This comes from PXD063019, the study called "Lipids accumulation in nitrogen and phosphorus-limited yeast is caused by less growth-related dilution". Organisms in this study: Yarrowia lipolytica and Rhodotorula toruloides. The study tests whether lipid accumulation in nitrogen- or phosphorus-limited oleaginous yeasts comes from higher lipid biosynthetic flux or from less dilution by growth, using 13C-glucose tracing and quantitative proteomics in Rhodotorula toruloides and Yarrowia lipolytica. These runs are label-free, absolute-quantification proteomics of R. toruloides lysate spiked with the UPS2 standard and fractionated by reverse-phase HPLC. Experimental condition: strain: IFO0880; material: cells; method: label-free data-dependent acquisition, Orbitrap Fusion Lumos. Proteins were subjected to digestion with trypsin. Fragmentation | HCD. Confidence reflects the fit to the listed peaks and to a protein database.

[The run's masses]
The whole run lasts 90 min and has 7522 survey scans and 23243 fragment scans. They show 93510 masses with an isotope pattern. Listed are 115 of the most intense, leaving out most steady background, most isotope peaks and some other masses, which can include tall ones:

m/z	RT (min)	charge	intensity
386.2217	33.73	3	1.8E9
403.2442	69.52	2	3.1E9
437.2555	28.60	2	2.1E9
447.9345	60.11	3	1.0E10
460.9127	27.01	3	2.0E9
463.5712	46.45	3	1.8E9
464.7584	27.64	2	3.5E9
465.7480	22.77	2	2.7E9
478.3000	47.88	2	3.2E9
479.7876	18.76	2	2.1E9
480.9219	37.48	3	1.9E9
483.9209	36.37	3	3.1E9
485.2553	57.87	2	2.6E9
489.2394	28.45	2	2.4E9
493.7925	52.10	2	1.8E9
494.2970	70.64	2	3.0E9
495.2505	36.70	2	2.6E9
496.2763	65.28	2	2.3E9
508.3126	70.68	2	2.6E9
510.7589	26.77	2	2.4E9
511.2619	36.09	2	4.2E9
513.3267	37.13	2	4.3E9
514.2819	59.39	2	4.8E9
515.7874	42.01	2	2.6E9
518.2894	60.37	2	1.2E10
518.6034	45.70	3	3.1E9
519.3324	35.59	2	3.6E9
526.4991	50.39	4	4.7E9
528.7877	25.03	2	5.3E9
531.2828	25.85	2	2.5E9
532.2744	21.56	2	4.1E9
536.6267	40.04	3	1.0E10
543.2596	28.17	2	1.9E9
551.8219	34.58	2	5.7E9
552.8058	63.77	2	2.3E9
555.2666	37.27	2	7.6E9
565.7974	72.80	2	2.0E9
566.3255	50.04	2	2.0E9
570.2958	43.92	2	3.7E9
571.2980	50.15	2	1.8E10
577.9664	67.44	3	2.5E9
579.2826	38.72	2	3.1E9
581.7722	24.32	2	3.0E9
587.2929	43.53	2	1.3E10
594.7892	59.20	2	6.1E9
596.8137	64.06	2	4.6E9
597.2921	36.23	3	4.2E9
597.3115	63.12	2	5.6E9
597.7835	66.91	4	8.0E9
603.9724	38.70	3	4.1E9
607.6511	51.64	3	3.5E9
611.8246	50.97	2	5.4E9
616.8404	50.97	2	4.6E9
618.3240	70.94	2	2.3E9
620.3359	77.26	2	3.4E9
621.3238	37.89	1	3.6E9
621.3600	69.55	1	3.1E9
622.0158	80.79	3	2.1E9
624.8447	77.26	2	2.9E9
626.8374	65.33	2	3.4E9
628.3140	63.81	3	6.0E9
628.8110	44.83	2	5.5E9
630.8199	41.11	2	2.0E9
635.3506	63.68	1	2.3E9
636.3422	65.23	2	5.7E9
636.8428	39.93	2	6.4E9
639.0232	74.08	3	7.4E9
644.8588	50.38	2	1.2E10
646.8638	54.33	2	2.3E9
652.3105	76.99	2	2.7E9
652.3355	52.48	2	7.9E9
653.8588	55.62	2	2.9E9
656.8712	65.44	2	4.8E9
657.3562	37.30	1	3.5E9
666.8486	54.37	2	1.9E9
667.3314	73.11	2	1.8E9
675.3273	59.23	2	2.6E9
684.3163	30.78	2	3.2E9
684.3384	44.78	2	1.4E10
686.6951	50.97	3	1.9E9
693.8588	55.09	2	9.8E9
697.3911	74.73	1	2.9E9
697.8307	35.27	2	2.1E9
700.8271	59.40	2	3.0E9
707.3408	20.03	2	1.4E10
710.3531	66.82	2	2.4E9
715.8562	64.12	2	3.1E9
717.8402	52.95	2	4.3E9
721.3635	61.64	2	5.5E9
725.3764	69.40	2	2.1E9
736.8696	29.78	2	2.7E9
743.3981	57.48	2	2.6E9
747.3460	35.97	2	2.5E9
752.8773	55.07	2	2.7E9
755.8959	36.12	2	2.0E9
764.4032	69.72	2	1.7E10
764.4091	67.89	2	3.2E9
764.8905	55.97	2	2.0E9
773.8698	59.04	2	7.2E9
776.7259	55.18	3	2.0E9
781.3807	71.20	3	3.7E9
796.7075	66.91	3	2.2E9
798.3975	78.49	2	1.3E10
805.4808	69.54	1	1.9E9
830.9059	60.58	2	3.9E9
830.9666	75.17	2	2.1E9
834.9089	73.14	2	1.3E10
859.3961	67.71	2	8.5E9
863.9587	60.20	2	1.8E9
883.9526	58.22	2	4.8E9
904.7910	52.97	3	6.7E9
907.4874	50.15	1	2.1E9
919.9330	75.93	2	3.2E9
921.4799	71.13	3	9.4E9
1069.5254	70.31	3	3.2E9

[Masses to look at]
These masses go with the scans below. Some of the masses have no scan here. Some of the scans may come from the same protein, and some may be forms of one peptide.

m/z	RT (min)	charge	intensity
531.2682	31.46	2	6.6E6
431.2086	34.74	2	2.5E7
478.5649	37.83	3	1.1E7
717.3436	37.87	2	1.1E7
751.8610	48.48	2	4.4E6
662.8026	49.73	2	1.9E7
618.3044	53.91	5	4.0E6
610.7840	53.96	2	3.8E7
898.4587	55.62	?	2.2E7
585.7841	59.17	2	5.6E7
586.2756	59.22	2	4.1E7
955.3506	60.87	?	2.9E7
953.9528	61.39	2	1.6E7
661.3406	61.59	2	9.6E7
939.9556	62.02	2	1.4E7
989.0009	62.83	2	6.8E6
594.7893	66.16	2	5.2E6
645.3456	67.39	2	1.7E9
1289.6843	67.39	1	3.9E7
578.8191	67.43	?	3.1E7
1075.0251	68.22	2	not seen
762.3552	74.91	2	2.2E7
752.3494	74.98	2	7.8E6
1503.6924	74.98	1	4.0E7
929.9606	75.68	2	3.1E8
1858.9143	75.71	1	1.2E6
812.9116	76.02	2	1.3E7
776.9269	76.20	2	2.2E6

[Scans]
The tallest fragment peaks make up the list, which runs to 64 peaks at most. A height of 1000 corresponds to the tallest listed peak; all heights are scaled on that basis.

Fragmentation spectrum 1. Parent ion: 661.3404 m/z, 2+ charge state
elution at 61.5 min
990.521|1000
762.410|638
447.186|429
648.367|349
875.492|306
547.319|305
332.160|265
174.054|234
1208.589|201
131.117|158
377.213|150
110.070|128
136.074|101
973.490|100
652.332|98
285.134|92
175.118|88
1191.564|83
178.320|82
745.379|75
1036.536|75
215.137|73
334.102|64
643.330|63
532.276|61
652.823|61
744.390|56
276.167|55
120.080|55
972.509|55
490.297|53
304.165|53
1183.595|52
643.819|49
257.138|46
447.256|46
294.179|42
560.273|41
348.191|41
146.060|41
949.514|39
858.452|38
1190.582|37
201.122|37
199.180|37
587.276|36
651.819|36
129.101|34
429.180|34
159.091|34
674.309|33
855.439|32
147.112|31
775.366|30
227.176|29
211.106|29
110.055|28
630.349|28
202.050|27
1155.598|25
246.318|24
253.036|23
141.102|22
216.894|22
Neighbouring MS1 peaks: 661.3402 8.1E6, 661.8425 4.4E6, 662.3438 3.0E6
Ranked matches:
#1 LW(diox)DLNTGLTTR (90%)
Peaks accounted for: 159.091 is Imm-W, 175.118 is y1, 215.137 is LT internal, 276.167 is y2, 304.165 is a2, 332.160 is b2, 334.102 is W(diox)D internal, 377.213 is y3, 429.180 is b3-H2O, 447.186 is b3, 490.297 is y4, 532.276 is a4, 547.319 is y5, 560.273 is b4, 630.349 is y6-H2O, 648.367 is y6, 652.332 is prec-H2O++, 652.823 is prec-NH3++, 674.309 is b5, 745.379 is y7-NH3, 762.410 is y7, 775.366 is b6, 875.492 is y8, 972.509 is y9-H2O, 973.490 is y9-NH3, 990.521 is y9, 1190.582 is y10-H2O, 1191.564 is y10-NH3, 1208.589 is y10

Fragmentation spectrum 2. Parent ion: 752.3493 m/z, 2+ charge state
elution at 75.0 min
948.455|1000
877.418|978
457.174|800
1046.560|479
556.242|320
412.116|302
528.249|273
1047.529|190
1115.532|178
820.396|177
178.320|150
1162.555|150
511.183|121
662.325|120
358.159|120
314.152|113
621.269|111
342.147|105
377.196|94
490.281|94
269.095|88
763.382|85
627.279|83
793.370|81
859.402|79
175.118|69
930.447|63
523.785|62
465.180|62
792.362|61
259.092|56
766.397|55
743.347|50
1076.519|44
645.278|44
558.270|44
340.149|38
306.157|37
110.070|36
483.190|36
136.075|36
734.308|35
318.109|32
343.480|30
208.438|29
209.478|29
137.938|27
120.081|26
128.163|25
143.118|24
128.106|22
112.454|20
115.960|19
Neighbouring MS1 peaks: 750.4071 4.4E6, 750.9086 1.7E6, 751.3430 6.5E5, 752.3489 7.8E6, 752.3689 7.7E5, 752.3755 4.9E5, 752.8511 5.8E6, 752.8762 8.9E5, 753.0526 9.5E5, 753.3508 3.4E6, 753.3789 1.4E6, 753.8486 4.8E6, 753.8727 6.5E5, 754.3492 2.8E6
Ranked matches:
#1 C(nem)LDVAGGTGDIAMR (99%)
Peaks accounted for: 175.118 is y1, 306.157 is y2, 314.152 is a2, 342.147 is b2, 377.196 is y3, 457.174 is b3, 490.281 is y4, 528.249 is a4, 556.242 is b4, 627.279 is b5, 662.325 is y6, 743.347 is prec-H2O++, 763.382 is y7, 820.396 is y8, 859.402 is y9-H2O, 877.418 is y9, 930.447 is y10-H2O, 948.455 is y10, 1047.529 is y11, 1162.555 is y12

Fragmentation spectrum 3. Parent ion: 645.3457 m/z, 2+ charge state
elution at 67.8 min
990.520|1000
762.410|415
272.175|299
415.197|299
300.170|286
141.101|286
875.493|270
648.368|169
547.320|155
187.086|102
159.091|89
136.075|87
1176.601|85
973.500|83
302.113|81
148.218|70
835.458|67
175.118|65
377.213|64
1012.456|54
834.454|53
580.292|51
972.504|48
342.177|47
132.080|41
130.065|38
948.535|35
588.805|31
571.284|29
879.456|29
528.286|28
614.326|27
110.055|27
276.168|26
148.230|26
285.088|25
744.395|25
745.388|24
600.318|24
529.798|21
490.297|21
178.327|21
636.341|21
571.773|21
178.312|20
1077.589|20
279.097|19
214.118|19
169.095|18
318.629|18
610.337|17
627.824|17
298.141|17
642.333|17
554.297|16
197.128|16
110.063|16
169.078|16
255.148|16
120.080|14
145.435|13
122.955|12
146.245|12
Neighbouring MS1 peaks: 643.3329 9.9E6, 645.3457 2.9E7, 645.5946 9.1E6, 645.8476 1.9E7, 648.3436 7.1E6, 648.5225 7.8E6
Against scan 1, the neutral mass is about 31.99 Da lighter. Recurring here: that scan's y2, y3, y4, y5, y6, y7, y8 and y9. Moved by the same mass: that scan's b2 to 300.170, b3 to 415.197, b4 to 528.286, y10 to 1176.601.
Ranked matches:
#1 LWDLNTGLTTR (99%)
Peaks accounted for: 159.091 is Imm-W, 175.118 is y1, 272.175 is a2, 276.168 is y2, 300.170 is b2, 302.113 is WD internal, 377.213 is y3, 415.197 is b3, 490.297 is y4, 528.286 is b4, 547.320 is y5, 580.292 is y10-NH3++, 588.805 is y10++, 636.341 is prec-H2O++, 648.368 is y6, 744.395 is y7-H2O, 745.388 is y7-NH3, 762.410 is y7, 875.493 is y8, 972.504 is y9-H2O, 973.500 is y9-NH3, 990.520 is y9, 1176.601 is y10

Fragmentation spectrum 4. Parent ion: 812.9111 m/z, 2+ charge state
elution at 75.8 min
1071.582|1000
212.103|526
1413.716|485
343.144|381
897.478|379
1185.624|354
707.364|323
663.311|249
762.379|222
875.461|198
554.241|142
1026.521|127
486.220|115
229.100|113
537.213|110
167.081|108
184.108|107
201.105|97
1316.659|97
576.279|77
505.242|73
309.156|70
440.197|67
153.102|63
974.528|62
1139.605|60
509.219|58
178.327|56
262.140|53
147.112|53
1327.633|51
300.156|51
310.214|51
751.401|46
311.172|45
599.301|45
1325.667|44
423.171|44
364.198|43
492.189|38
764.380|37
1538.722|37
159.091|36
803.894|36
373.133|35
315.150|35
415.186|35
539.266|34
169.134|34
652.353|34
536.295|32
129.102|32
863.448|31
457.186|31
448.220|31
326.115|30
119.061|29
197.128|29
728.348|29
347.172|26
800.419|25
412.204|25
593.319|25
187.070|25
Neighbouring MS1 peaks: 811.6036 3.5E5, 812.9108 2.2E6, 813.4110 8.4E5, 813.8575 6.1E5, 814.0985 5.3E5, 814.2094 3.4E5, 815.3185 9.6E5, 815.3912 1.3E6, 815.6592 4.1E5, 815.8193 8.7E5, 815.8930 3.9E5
Ranked matches:
#1 PNPMNPVIVSAGWDK (99%)
Peaks accounted for: 129.102 is y1-H2O, 147.112 is y1, 159.091 is Imm-W, 169.134 is PV-CO internal, 184.108 is a2, 197.128 is PV internal, 201.105 is PM-CO internal, 212.103 is b2, 229.100 is PM internal, 262.140 is y2, 309.156 is b3, 310.214 is PVI internal, 311.172 is NPV internal, 343.144 is NPM internal, 412.204 is a4, 423.171 is b4-NH3, 440.197 is b4, 448.220 is y3, 457.186 is NPMN internal, 505.242 is y4, 536.295 is y10++, 537.213 is b5-NH3, 539.266 is PMNPV internal, 554.241 is b5, 576.279 is y5, 593.319 is y11++, 652.353 is PMNPVI internal, 663.311 is y6, 707.364 is y13++, 762.379 is y7, 764.380 is y14++, 863.448 is b8, 875.461 is y8, 974.528 is y9, 1071.582 is y10, 1185.624 is y11, 1316.659 is y12, 1413.716 is y13

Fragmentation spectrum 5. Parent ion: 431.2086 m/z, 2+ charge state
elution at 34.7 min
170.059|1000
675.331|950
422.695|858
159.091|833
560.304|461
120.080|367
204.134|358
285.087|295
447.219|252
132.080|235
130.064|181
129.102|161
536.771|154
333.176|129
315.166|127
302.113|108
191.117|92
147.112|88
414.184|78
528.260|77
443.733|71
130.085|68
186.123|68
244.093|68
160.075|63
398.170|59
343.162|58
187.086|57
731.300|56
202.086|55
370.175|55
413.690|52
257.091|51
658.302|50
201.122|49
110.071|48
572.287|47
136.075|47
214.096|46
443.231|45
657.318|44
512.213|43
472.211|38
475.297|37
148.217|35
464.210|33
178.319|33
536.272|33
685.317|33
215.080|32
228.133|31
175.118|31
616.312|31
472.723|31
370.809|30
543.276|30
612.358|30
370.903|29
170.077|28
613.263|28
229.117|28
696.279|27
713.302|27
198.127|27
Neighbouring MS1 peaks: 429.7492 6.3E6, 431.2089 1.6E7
Ranked matches:
#1 WDLNEGK (99%)
Peaks accounted for: 129.102 is y1-H2O, 130.085 is y1-NH3, 147.112 is y1, 159.091 is Imm-W, 186.123 is y2-H2O, 201.122 is DL-CO internal, 204.134 is y2, 228.133 is LN internal, 229.117 is DL internal, 244.093 is NE internal, 302.113 is b2, 315.166 is y3-H2O, 333.176 is y3, 343.162 is DLN internal, 422.695 is prec-NH3++, 447.219 is y4, 512.213 is b4-NH3, 543.276 is y5-NH3, 560.304 is y5, 657.318 is y6-H2O, 658.302 is y6-NH3, 675.331 is y6

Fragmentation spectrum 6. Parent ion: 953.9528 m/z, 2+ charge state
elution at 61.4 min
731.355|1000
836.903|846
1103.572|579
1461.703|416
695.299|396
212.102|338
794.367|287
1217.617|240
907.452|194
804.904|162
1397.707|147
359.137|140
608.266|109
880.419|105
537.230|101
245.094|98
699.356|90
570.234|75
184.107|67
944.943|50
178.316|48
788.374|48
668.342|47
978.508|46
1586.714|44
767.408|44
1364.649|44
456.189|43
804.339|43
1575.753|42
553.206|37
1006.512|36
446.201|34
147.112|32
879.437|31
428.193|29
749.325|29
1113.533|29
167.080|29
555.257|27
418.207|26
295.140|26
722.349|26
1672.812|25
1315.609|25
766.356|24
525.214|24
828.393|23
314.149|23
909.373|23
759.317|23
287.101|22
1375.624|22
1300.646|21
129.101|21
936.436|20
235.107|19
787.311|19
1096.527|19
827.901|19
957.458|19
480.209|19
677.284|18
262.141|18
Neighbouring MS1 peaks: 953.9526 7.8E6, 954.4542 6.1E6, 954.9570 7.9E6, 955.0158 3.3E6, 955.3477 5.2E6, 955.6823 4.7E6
Ranked matches:
#1 FSPNPM(ox)NPVIVSAGW(diox)DK (90%)
Peaks accounted for: 129.101 is y1-H2O, 147.112 is y1, 184.107 is PN-CO internal, 212.102 is PN internal, 235.107 is b2, 245.094 is PM(ox) internal, 262.141 is y2, 314.149 is b3-H2O, 359.137 is NPM(ox) internal, 418.207 is a4, 428.193 is b4-H2O, 446.201 is b4, 456.189 is PNPM(ox) internal, 480.209 is y3, 537.230 is y4, 555.257 is PM(ox)NPV internal, 570.234 is PNPM(ox)N internal, 608.266 is y5, 668.342 is PM(ox)NPVI internal, 677.284 is y6-H2O, 695.299 is y6, 699.356 is y13-CH4SO++, 722.349 is y13-H2O++, 731.355 is y13++, 787.311 is b7-NH3, 788.374 is y14++, 794.367 is y7, 804.339 is b7, 804.904 is y15-CH4SO++, 827.901 is y15-H2O++, 828.393 is y15-NH3++, 836.903 is y15++, 880.419 is y16++, 907.452 is y8, 944.943 is prec-H2O++, 1006.512 is y9, 1103.572 is y10, 1113.533 is b10, 1217.617 is y11, 1300.646 is y12-CH4SO, 1364.649 is y12, 1397.707 is y13-CH4SO, 1461.703 is y13, 1575.753 is y14, 1672.812 is y15

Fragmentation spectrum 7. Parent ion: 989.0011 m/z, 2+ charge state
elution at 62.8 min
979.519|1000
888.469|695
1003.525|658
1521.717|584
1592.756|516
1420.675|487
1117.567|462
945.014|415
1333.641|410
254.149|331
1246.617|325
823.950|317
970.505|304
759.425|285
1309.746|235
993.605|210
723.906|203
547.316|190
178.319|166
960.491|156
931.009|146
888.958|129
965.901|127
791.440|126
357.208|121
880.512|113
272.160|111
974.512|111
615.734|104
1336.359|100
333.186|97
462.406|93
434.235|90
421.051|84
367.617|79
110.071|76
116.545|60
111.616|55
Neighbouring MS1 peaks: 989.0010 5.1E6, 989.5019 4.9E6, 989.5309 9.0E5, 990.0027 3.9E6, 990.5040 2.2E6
Ranked matches:
#1 VTAIATSSENPDMILTASR (99%)
Peaks accounted for: 254.149 is b3-H2O, 272.160 is b3, 333.186 is y3, 434.235 is y4, 547.316 is y5, 791.440 is y7, 1003.525 is y9, 1117.567 is y10, 1246.617 is y11, 1333.641 is y12, 1420.675 is y13, 1521.717 is y14, 1592.756 is y15

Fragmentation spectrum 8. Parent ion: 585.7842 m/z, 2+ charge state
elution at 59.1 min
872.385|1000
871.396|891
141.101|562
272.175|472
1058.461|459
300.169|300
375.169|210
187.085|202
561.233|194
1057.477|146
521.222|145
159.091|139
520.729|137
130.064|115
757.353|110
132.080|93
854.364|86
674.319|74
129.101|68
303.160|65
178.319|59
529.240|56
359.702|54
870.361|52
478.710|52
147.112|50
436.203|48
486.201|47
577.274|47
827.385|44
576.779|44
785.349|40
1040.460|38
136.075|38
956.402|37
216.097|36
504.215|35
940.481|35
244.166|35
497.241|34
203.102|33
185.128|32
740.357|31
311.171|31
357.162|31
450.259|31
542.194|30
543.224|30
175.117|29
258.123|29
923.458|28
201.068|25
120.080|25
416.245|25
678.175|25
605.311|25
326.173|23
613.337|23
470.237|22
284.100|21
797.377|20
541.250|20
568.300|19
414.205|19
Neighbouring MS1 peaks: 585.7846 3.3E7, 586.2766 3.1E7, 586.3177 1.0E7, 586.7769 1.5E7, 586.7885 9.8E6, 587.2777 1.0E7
Ranked matches:
#1 LWNT(-h2o)LGEC(nem)K (90%)
Peaks accounted for: 129.101 is y1-H2O, 147.112 is y1, 159.091 is Imm-W, 272.175 is a2, 300.169 is b2, 311.171 is NT(-h2o)L internal, 375.169 is y2, 414.205 is b3, 436.203 is y7++, 486.201 is y3-H2O, 497.241 is b4, 504.215 is y3, 520.729 is y8-NH3++, 529.240 is y8++, 543.224 is y4-H2O, 561.233 is y4, 576.779 is prec-H2O++, 577.274 is prec-NH3++, 674.319 is y5, 757.353 is y6, 854.364 is y7-NH3, 871.396 is y7, 1040.460 is y8-NH3, 1057.477 is y8

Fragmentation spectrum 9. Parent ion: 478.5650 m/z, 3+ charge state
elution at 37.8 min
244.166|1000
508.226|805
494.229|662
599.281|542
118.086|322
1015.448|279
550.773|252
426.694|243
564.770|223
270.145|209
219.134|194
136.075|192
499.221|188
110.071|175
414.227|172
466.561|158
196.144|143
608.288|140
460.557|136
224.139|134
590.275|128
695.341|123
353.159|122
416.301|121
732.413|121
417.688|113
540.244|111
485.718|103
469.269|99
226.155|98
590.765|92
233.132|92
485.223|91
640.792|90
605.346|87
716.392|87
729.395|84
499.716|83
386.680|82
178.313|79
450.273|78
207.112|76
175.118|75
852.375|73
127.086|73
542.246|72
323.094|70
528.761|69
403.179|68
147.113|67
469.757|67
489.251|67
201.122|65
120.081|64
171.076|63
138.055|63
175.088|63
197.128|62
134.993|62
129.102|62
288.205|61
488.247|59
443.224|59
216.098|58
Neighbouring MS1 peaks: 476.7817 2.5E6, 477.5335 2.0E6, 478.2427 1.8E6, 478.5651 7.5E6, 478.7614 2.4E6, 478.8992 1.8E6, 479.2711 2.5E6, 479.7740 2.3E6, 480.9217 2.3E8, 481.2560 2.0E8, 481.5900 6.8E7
Ranked matches:
#1 TNHFGHTGYISTV (99%)
Peaks accounted for: 110.071 is Imm-H, 118.086 is y1, 120.081 is Imm-F, 136.075 is Imm-Y, 201.122 is y2-H2O, 216.098 is b2, 219.134 is y2, 353.159 is b3, 417.688 is b8-H2O++, 426.694 is b8++, 499.221 is b9-H2O++, 499.716 is b9-NH3++, 508.226 is b9++, 564.770 is b10++, 599.281 is b11-H2O++, 608.288 is b11++, 852.375 is b8, 1015.448 is b9

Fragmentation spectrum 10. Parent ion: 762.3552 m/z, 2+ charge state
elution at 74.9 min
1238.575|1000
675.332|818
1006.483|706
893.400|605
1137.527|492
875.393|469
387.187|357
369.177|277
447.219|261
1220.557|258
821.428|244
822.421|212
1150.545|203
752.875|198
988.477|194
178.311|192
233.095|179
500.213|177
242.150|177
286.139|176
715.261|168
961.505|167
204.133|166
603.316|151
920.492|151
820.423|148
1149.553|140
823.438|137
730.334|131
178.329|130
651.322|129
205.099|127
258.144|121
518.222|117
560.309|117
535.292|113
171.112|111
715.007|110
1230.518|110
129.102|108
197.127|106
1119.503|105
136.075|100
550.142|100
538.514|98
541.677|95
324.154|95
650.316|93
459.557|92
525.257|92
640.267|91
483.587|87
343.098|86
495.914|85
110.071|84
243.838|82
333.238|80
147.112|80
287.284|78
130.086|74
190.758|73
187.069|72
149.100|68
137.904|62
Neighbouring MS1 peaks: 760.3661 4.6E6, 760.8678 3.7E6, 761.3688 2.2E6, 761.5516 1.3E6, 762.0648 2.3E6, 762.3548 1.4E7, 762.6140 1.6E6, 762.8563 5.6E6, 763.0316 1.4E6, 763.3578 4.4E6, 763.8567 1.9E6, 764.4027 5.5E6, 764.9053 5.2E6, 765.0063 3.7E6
Relative to scan 5, the neutral mass is about 662.29 Da heavier. Shared peaks include scan 5's y1, y2, y4, y5 and y6.
Ranked matches:
#1 DGITMLW(diox)DLNEGK (90%)
Peaks accounted for: 129.102 is y1-H2O, 130.086 is y1-NH3, 147.112 is y1, 171.112 is GI internal, 187.069 is EG internal, 204.133 is y2, 205.099 is TM-CO internal, 233.095 is TM internal, 258.144 is a3, 286.139 is b3, 369.177 is b4-H2O, 387.187 is b4, 447.219 is y4, 500.213 is b5-H2O, 518.222 is b5, 560.309 is y5, 675.332 is y6, 875.393 is y7-H2O, 893.400 is y7, 988.477 is y8-H2O, 1006.483 is y8, 1119.503 is y9-H2O, 1137.527 is y9, 1220.557 is y10-H2O, 1238.575 is y10

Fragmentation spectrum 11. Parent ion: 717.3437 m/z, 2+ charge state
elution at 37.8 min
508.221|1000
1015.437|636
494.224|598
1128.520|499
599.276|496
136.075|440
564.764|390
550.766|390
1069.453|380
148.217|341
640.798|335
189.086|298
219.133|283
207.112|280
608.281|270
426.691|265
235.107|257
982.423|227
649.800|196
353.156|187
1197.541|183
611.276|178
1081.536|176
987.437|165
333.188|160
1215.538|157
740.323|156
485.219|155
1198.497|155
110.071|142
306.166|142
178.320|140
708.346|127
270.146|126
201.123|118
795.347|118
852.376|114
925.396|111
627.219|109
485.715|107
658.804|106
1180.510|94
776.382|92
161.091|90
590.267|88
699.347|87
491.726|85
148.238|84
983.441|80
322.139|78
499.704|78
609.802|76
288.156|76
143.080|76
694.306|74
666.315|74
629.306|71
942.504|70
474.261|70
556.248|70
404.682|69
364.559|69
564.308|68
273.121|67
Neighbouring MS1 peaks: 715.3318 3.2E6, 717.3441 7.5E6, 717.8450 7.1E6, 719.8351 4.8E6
The same neutral mass as scan 9, at another charge and at about the same time. The peaks in common include scan 9's b3, b8, b8++, b9, b9++, b10++, b11++ and y2.
Ranked matches:
#1 TNHFGHTGYISTV (99%)
Peaks accounted for: 110.071 is Imm-H, 136.075 is Imm-Y, 161.091 is ST-CO internal, 189.086 is ST internal, 201.123 is y2-H2O, 219.133 is y2, 288.156 is y3-H2O, 306.166 is y3, 322.139 is TGY internal, 353.156 is b3, 426.691 is b8++, 499.704 is b9-NH3++, 508.221 is b9++, 556.248 is b10-NH3++, 564.308 is y5-H2O, 564.764 is b10++, 599.276 is b11-H2O++, 608.281 is b11++, 609.802 is y11++, 649.800 is b12-H2O++, 658.804 is b12++, 666.315 is a6, 694.306 is b6, 708.346 is prec-H2O++, 795.347 is b7, 852.376 is b8, 987.437 is a9, 1015.437 is b9, 1081.536 is y10, 1128.520 is b10, 1197.541 is b11-H2O

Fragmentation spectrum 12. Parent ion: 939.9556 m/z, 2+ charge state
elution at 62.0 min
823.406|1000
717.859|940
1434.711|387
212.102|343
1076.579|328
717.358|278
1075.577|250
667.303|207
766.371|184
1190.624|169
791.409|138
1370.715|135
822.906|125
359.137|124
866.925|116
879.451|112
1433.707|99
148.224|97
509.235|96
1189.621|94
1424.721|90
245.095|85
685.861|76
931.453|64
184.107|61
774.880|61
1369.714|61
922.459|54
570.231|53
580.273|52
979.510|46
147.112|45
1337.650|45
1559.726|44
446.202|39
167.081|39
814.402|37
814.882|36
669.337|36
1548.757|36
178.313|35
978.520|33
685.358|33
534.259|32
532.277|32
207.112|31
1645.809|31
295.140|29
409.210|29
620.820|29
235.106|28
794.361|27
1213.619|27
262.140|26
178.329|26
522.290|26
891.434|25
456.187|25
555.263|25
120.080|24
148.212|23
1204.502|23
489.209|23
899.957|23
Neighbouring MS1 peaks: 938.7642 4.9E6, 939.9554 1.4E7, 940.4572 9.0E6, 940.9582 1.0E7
Relative to scan 6, this peptide measures about 27.99 Da lighter. Recurring here: that scan's b2, b4, y1 and y2. Moved by the same mass: scan 6's y4 to 509.235, y5 to 580.273, y6 to 667.303, y7 to 766.371, y8 to 879.451.
Ranked matches:
#1 FSPNPM(ox)NPVIVSAGW(kyn)DK (85%)
#2 something unlisted (15%)
Peaks accounted for: 120.080 is Imm-F, 147.112 is y1, 207.112 is a2, 235.106 is b2, 262.140 is y2, 359.137 is NPM(ox) internal, 446.202 is b4, 456.187 is PNPM(ox) internal, 509.235 is y4, 570.231 is PNPM(ox)N internal, 580.273 is y5, 667.303 is y6, 685.358 is y13-CH4SO++, 717.358 is y13++, 766.371 is y7, 822.906 is y15++, 879.451 is y8, 978.520 is y9, 1075.577 is y10, 1076.579 is y10 iso1, 1189.621 is y11, 1369.714 is y13-CH4SO, 1433.707 is y13

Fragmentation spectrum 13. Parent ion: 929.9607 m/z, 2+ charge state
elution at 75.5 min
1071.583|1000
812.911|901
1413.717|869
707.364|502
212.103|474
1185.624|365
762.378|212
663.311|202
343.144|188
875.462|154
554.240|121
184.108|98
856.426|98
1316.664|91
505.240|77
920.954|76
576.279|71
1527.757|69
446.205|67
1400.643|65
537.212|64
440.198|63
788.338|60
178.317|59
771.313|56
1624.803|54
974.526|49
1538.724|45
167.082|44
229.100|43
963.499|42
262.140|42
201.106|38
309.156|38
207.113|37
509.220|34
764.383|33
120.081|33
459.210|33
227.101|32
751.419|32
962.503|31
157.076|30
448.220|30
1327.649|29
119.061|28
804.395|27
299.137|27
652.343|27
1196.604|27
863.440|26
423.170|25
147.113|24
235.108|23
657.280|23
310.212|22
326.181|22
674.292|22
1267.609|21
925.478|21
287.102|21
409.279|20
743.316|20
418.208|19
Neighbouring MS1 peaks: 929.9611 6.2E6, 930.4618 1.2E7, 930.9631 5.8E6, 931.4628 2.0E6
Against scan 4, this peptide measures about 234.10 Da heavier. Recurring here: that scan's y8, y9, y10, y11, y12, y13, y13++ and y14++. Shifted by that mass: scan 4's b2 to 446.205 (b4 here), b4 to 674.292 (b6 here), b5 to 788.338 (b7 here).
Ranked matches:
#1 FSPNPMNPVIVSAGWDK (99%)
Peaks accounted for: 120.081 is Imm-F, 147.113 is y1, 184.108 is PN-CO internal, 201.106 is PM-CO internal, 207.113 is a2, 212.103 is PN internal, 229.100 is PM internal, 235.108 is b2, 262.140 is y2, 299.137 is SPN internal, 309.156 is PNP internal, 310.212 is PVI internal, 343.144 is NPM internal, 409.279 is PVIV internal, 418.208 is a4, 440.198 is PNPM internal, 446.205 is b4, 448.220 is y3, 505.240 is y4, 554.240 is PNPMN internal, 576.279 is y5, 663.311 is y6, 674.292 is b6, 707.364 is y13++, 762.378 is y7, 764.383 is y14++, 771.313 is b7-NH3, 788.338 is b7, 804.395 is y15-NH3++, 812.911 is y15++, 856.426 is y16++, 875.462 is y8, 920.954 is prec-H2O++, 974.526 is y9, 1071.583 is y10, 1185.624 is y11, 1196.604 is b11, 1316.664 is y12, 1413.717 is y13, 1527.757 is y14, 1624.803 is y15

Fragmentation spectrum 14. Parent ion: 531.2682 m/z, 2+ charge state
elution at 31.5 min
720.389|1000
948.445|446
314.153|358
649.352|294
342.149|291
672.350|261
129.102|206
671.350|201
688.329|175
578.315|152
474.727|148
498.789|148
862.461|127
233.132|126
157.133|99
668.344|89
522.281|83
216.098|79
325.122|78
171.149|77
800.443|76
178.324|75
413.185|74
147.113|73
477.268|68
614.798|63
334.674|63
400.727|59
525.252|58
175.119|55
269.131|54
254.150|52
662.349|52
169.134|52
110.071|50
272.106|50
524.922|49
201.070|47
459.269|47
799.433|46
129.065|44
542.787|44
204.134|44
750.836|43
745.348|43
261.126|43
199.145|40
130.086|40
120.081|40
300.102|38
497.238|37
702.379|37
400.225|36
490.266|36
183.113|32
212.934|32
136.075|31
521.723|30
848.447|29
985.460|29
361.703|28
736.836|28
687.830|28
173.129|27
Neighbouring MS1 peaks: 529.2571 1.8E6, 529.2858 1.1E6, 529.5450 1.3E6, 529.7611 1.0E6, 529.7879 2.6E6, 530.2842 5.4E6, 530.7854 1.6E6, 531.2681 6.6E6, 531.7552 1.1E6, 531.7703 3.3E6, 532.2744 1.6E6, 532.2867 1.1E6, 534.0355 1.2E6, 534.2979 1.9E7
Ranked matches:
#1 LC(nem)AATSSGVK (99%)
Peaks accounted for: 129.102 is y1-H2O, 130.086 is y1-NH3, 147.113 is y1, 272.106 is C(nem)A-CO internal, 300.102 is C(nem)A internal, 314.153 is a2, 342.149 is b2, 413.185 is b3, 474.727 is y9++, 477.268 is y5, 578.315 is y6, 649.352 is y7, 702.379 is y8-H2O, 720.389 is y8, 948.445 is y9

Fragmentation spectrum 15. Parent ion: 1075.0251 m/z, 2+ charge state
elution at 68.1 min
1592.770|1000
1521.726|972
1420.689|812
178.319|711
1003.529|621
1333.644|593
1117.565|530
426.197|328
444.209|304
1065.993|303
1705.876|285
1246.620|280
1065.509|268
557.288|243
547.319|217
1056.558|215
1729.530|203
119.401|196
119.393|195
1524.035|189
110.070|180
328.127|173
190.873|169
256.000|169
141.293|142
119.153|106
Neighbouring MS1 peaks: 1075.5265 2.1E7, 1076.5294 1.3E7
Compared with scan 7, the neutral mass is about 172.05 Da heavier. Recurring here: that scan's y5, y9, y10, y11, y12, y13, y14 and y15. Shifted by that mass: scan 7's b3 to 444.209 (b5 here).
Ranked matches:
#1 GDVTAIATSSENPDMILTASR (90%)
Peaks accounted for: 426.197 is b5-H2O, 444.209 is b5, 547.319 is y5, 557.288 is b6, 1003.529 is y9, 1117.565 is y10, 1246.620 is y11, 1333.644 is y12, 1420.689 is y13, 1521.726 is y14, 1592.770 is y15, 1705.876 is y16

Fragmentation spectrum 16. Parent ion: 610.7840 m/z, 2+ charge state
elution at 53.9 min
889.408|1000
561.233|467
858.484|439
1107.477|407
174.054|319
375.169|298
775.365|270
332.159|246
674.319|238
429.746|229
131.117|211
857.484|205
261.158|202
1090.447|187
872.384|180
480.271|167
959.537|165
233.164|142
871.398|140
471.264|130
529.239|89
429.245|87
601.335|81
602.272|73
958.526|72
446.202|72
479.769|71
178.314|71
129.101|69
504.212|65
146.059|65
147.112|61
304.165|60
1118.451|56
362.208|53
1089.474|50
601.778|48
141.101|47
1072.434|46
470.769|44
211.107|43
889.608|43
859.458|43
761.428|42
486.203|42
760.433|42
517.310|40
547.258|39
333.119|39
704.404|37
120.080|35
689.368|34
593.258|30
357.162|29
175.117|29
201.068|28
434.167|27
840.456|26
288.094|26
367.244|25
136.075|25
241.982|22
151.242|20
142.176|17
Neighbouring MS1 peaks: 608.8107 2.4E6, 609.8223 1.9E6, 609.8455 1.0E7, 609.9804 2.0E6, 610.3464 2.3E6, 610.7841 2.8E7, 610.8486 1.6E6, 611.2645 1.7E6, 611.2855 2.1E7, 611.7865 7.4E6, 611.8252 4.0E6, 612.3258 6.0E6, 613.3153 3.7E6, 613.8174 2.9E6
Compared with scan 8, the neutral mass is about 50.00 Da heavier. The peaks in common include scan 8's y1, y2, y3, y4 and y5. Moved by the same mass: scan 8's y8 to 1107.477.
Ranked matches:
#1 LW(diox)NTLGEC(nem)K (90%)
Peaks accounted for: 129.101 is y1-H2O, 147.112 is y1, 304.165 is a2, 332.159 is b2, 333.119 is W(diox)N internal, 375.169 is y2, 434.167 is W(diox)NT internal, 446.202 is b3, 486.203 is y3-H2O, 504.212 is y3, 529.239 is b4-H2O, 561.233 is y4, 601.778 is prec-H2O++, 602.272 is prec-NH3++, 674.319 is y5, 775.365 is y6, 871.398 is y7-H2O, 872.384 is y7-NH3, 889.408 is y7, 1089.474 is y8-H2O, 1090.447 is y8-NH3, 1107.477 is y8

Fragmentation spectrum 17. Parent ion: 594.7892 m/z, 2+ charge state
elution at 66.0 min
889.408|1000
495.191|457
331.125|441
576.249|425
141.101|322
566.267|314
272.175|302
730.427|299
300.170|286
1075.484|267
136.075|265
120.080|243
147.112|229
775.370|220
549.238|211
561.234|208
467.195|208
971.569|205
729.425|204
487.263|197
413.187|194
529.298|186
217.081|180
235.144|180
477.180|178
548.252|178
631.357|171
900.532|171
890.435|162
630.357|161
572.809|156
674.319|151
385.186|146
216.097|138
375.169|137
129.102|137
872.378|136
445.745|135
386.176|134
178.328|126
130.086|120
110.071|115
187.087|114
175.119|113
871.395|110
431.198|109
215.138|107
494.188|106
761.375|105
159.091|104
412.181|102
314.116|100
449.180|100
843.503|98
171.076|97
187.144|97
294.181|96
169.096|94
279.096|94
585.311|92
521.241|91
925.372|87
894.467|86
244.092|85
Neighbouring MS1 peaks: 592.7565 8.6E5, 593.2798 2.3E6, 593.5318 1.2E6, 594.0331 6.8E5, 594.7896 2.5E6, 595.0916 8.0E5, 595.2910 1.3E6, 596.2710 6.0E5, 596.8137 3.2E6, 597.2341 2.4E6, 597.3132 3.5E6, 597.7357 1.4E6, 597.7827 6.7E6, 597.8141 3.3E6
Compared with scan 8, this peptide measures about 18.01 Da heavier. Shared peaks include scan 8's b2, y1, y2, y4 and y5. Moved by the same mass: that scan's y6 to 775.370, y7 to 889.408, y8 to 1075.484.
Ranked matches:
#1 LWNTLGEC(nem)K (98%)
Peaks accounted for: 129.102 is y1-H2O, 130.086 is y1-NH3, 147.112 is y1, 159.091 is Imm-W, 272.175 is a2, 300.170 is b2, 375.169 is y2, 561.234 is y4, 674.319 is y5, 775.370 is y6, 871.395 is y7-H2O, 872.378 is y7-NH3, 889.408 is y7, 1075.484 is y8

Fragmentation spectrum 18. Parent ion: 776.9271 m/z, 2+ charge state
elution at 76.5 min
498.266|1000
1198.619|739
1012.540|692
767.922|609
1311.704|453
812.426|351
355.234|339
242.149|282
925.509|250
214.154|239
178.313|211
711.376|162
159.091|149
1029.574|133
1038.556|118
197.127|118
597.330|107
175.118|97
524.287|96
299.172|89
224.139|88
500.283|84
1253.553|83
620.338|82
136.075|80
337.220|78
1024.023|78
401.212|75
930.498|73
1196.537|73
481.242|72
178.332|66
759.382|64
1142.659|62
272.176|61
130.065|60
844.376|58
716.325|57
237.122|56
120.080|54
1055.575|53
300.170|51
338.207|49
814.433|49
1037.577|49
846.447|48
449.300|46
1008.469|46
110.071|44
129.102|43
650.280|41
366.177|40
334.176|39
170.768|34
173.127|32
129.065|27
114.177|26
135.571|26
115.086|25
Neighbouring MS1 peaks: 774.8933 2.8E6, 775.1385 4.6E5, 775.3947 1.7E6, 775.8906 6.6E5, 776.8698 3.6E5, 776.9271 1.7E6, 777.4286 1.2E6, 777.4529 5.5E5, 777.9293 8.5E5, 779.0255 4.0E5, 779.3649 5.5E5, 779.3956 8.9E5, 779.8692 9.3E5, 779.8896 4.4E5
Ranked matches:
#1 QLLWSLTNVPPER (99%)
Peaks accounted for: 159.091 is Imm-W, 175.118 is y1, 197.127 is VP internal, 214.154 is a2, 224.139 is b2-H2O, 242.149 is b2, 272.176 is LW-CO internal, 300.170 is LW internal, 337.220 is b3-H2O, 338.207 is b3-NH3, 355.234 is b3, 401.212 is y3, 481.242 is y4-NH3, 498.266 is y4, 500.283 is LLWS internal, 524.287 is b4-NH3, 597.330 is y5, 711.376 is y6, 767.922 is prec-H2O++, 812.426 is y7, 925.509 is y8, 1012.540 is y9, 1037.577 is b9-H2O, 1038.556 is b9-NH3, 1198.619 is y10, 1311.704 is y11

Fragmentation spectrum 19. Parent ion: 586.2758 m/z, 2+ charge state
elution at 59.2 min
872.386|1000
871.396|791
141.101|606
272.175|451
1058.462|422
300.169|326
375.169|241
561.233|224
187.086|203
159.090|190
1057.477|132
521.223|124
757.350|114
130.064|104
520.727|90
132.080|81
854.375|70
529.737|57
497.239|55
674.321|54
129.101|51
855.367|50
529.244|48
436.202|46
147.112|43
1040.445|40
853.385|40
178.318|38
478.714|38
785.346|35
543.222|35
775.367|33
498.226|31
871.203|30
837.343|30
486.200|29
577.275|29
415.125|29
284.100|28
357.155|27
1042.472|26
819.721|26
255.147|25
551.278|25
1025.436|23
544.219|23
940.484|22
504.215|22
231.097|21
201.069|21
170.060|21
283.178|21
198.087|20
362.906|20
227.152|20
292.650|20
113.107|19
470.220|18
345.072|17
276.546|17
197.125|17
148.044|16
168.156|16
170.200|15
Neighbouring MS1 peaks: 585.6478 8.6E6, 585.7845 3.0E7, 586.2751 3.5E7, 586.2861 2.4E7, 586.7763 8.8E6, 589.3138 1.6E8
Relative to scan 17, the neutral mass is about 17.03 Da lighter. Recurring here: that scan's b2, y1, y2, y4, y5 and y6. Moved by the same mass: scan 17's y7 to 872.386, y8 to 1058.462.
Ranked matches:
#1 LWN(-nh3)TLGEC(nem)K (90%)
Peaks accounted for: 129.101 is y1-H2O, 147.112 is y1, 159.090 is Imm-W, 272.175 is a2, 300.169 is b2, 375.169 is y2, 486.200 is y3-H2O, 498.226 is b4, 504.215 is y3, 520.727 is y8-H2O++, 521.223 is y8-NH3++, 529.737 is y8++, 543.222 is y4-H2O, 561.233 is y4, 577.275 is prec-H2O++, 674.321 is y5, 757.350 is y6-H2O, 775.367 is y6, 854.375 is y7-H2O, 855.367 is y7-NH3, 872.386 is y7, 1025.436 is b8, 1040.445 is y8-H2O, 1058.462 is y8

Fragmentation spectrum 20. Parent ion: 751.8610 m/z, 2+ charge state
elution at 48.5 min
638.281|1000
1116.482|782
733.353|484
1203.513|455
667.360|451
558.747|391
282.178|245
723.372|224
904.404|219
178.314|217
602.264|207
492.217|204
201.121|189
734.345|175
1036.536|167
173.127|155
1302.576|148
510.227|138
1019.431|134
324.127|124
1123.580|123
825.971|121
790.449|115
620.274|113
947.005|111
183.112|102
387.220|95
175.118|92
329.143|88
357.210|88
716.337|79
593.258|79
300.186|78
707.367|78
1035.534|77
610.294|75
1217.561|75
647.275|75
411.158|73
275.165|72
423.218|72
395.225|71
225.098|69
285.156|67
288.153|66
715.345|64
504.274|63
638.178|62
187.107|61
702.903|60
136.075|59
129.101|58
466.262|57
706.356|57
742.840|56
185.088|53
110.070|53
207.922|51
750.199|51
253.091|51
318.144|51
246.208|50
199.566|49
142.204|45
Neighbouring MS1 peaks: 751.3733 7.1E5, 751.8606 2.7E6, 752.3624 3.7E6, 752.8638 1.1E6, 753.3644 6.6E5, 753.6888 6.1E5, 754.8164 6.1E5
Ranked matches:
#1 VTVSPDGSLC(nem)ASGGK (90%)
Peaks accounted for: 129.101 is y1-H2O, 173.127 is a2, 183.112 is b2-H2O, 187.107 is y2-NH3, 201.121 is b2, 282.178 is b3-H2O, 288.153 is TVS internal, 300.186 is b3, 387.220 is b4, 466.262 is b5-H2O, 510.227 is y10++, 558.747 is y11++, 593.258 is y12-H2O++, 602.264 is y12++, 647.275 is y6, 742.840 is prec-H2O++, 904.404 is y9, 1019.431 is y10, 1116.482 is y11, 1203.513 is y12, 1302.576 is y13

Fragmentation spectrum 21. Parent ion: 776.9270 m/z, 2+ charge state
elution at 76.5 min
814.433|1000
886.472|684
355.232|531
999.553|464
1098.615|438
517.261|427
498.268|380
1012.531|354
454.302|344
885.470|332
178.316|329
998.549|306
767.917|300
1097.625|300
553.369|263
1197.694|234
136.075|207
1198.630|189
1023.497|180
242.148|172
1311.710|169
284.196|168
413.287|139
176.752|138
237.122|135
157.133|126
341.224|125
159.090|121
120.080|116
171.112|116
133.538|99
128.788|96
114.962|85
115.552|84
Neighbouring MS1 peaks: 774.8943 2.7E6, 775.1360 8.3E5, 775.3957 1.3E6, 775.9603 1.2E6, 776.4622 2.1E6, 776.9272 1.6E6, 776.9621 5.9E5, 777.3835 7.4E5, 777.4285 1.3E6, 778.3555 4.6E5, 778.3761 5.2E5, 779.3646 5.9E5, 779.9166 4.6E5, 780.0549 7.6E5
The same precursor as scan 18 and at about the same time. The peaks in common include scan 18's b2, b3, y4, y9, y10 and y11.
Ranked matches:
#1 QLLWSLTNVPPER (90%)
Peaks accounted for: 159.090 is Imm-W, 242.148 is b2, 355.232 is b3, 498.268 is y4, 767.917 is prec-H2O++, 1012.531 is y9, 1198.630 is y10, 1311.710 is y11

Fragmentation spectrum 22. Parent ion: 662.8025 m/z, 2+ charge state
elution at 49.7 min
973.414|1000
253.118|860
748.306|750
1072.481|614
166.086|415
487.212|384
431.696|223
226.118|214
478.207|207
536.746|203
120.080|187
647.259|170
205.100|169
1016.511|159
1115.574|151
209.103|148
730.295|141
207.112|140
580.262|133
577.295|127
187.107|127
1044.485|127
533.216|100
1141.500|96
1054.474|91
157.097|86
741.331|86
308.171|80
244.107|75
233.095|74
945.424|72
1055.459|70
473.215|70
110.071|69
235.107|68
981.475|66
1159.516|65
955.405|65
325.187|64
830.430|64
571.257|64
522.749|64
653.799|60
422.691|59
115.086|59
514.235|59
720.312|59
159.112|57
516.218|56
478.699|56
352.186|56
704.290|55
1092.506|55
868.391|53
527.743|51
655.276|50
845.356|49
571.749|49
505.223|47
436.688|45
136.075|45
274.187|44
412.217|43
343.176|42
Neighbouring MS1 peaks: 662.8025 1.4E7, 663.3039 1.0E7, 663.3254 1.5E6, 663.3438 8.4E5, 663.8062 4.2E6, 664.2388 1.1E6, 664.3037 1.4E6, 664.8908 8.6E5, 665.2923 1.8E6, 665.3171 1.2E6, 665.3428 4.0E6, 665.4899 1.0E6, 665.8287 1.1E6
Ranked matches:
#1 TMYHNTPQVSF (99%)
Peaks accounted for: 110.071 is Imm-H, 120.080 is Imm-F, 136.075 is Imm-Y, 159.112 is VS-CO internal, 166.086 is y1, 187.107 is VS internal, 205.100 is a2, 226.118 is PQ internal, 233.095 is b2, 235.107 is y2-H2O, 253.118 is y2, 325.187 is PQV internal, 352.186 is y3, 412.217 is PQVS internal, 478.207 is b8-H2O++, 478.699 is b8-NH3++, 487.212 is b8++, 505.223 is a4, 516.218 is YHNT internal, 527.743 is b9-H2O++, 533.216 is b4, 536.746 is b9++, 571.257 is b10-H2O++, 571.749 is b10-NH3++, 577.295 is y5, 580.262 is b10++, 647.259 is b5, 653.799 is prec-H2O++, 720.312 is a6, 730.295 is b6-H2O, 748.306 is b6, 845.356 is b7, 945.424 is a8, 955.405 is b8-H2O, 973.414 is b8, 1044.485 is a9, 1054.474 is b9-H2O, 1055.459 is b9-NH3, 1072.481 is b9, 1092.506 is y9, 1141.500 is b10-H2O, 1159.516 is b10

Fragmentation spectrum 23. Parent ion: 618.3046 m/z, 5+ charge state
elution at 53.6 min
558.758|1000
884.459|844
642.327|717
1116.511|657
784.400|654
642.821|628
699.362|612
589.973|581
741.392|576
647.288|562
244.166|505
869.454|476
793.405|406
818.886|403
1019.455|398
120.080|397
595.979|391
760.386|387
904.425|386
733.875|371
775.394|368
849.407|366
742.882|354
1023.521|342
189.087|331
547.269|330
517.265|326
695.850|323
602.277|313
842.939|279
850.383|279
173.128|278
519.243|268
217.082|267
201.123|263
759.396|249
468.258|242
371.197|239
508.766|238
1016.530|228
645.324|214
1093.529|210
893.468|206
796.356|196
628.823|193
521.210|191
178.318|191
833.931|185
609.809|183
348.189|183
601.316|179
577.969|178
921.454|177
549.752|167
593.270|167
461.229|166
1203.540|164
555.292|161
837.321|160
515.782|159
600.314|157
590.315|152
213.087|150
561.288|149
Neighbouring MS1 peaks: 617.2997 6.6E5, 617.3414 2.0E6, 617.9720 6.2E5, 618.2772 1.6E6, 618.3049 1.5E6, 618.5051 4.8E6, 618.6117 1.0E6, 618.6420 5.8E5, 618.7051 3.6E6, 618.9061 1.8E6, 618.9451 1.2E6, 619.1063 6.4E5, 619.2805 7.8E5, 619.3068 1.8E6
Against scan 20, the neutral mass is about 1584.78 Da heavier. Recurring here: that scan's y6, y11++, y12 and y12++.
Ranked matches:
#1 LRTNHFGHTGYISTVTVSPDGSLC(nem)ASGGK (90%)
Peaks accounted for: 120.080 is Imm-F, 173.128 is IS-CO internal, 189.087 is ST internal, 201.123 is IS internal, 213.087 is PD internal, 348.189 is y4, 468.258 is b4-NH3, 549.752 is y11-H2O++, 558.758 is y11++, 561.288 is b10++, 593.270 is y12-H2O++, 595.979 is b16+++, 602.277 is y12++, 642.821 is b11++, 647.288 is y6, 699.362 is b12++, 733.875 is b13-H2O++, 742.882 is b13++, 784.400 is b14-H2O++, 793.405 is b14++, 833.931 is b15-H2O++, 842.939 is b15++, 884.459 is b16-H2O++, 893.468 is b16++, 904.425 is y9, 1019.455 is y10, 1116.511 is y11, 1203.540 is y12

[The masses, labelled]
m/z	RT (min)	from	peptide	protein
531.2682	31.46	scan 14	LC(nem)AATSSGVK	Putative CPC2 protein (A0A2T0A1B8)
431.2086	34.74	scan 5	WDLNEGK	Putative CPC2 protein (A0A2T0A1B8)
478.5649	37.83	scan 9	TNHFGHTGYISTV	Putative CPC2 protein (A0A2T0A1B8)
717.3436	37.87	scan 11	TNHFGHTGYISTV	Putative CPC2 protein (A0A2T0A1B8)
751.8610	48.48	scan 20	VTVSPDGSLC(nem)ASGGK	Putative CPC2 protein (A0A2T0A1B8)
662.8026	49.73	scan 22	TMYHNTPQVSF	2-methoxy-6-polyprenyl-1,4-benzoquinol methylase, mitochondrial (A0A0K3CNQ2)
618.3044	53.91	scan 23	LRTNHFGHTGYISTVTVSPDGSLC(nem)ASGGK	Putative CPC2 protein (A0A2T0A1B8)
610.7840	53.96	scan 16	LW(diox)NTLGEC(nem)K	Putative CPC2 protein (A0A2T0A1B8)
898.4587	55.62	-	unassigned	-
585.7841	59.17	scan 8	LWNT(-h2o)LGEC(nem)K	Putative CPC2 protein (A0A2T0A1B8)
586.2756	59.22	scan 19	LWN(-nh3)TLGEC(nem)K	Putative CPC2 protein (A0A2T0A1B8)
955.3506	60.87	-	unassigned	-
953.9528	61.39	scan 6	FSPNPM(ox)NPVIVSAGW(diox)DK	Putative CPC2 protein (A0A2T0A1B8)
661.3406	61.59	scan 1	LW(diox)DLNTGLTTR	Putative CPC2 protein (A0A2T0A1B8)
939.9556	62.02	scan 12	FSPNPM(ox)NPVIVSAGW(kyn)DK	Putative CPC2 protein (A0A2T0A1B8)
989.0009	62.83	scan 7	VTAIATSSENPDMILTASR	Putative CPC2 protein (A0A2T0A1B8)
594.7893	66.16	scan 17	LWNTLGEC(nem)K	Putative CPC2 protein (A0A2T0A1B8)
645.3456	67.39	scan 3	LWDLNTGLTTR	Putative CPC2 protein (A0A2T0A1B8)
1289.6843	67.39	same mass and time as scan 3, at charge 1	LWDLNTGLTTR	Putative CPC2 protein (A0A2T0A1B8)
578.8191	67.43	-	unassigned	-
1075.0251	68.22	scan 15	GDVTAIATSSENPDMILTASR	Putative CPC2 protein (A0A2T0A1B8)
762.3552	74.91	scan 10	DGITMLW(diox)DLNEGK	Putative CPC2 protein (A0A2T0A1B8)
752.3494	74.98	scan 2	C(nem)LDVAGGTGDIAMR	2-methoxy-6-polyprenyl-1,4-benzoquinol methylase, mitochondrial (A0A0K3CNQ2)
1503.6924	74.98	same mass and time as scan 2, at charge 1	C(nem)LDVAGGTGDIAMR	2-methoxy-6-polyprenyl-1,4-benzoquinol methylase, mitochondrial (A0A0K3CNQ2)
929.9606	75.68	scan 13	FSPNPMNPVIVSAGWDK	Putative CPC2 protein (A0A2T0A1B8)
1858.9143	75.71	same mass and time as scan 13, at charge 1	FSPNPMNPVIVSAGWDK	Putative CPC2 protein (A0A2T0A1B8)
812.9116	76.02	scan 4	PNPMNPVIVSAGWDK	Putative CPC2 protein (A0A2T0A1B8)
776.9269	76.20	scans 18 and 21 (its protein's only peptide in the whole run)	QLLWSLTNVPPER	RHTO0S04e02146g1_1 (A0A061ANM3) (rests on one peptide)

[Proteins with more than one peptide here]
- Scans 1, 3, 4, 5, 6, 7, 8, 9, 10, 11, 12, 13, 14, 15, 16, 17, 19, 20 and 23: 12 peptides of Putative CPC2 protein (AAT19DRAFT_9909, A0A2T0A1B8). These scans cover residues 16-36, 89-99, 131-139, 156-172, 184-225 and 248-257 of its 313 residues.
- Scans 2 and 22: 2 peptides of 2-methoxy-6-polyprenyl-1,4-benzoquinol methylase, mitochondrial (FGENESH: predicted gene_12.131, A0A0K3CNQ2). These scans cover residues 130-143 and 179-189 of its 325 residues.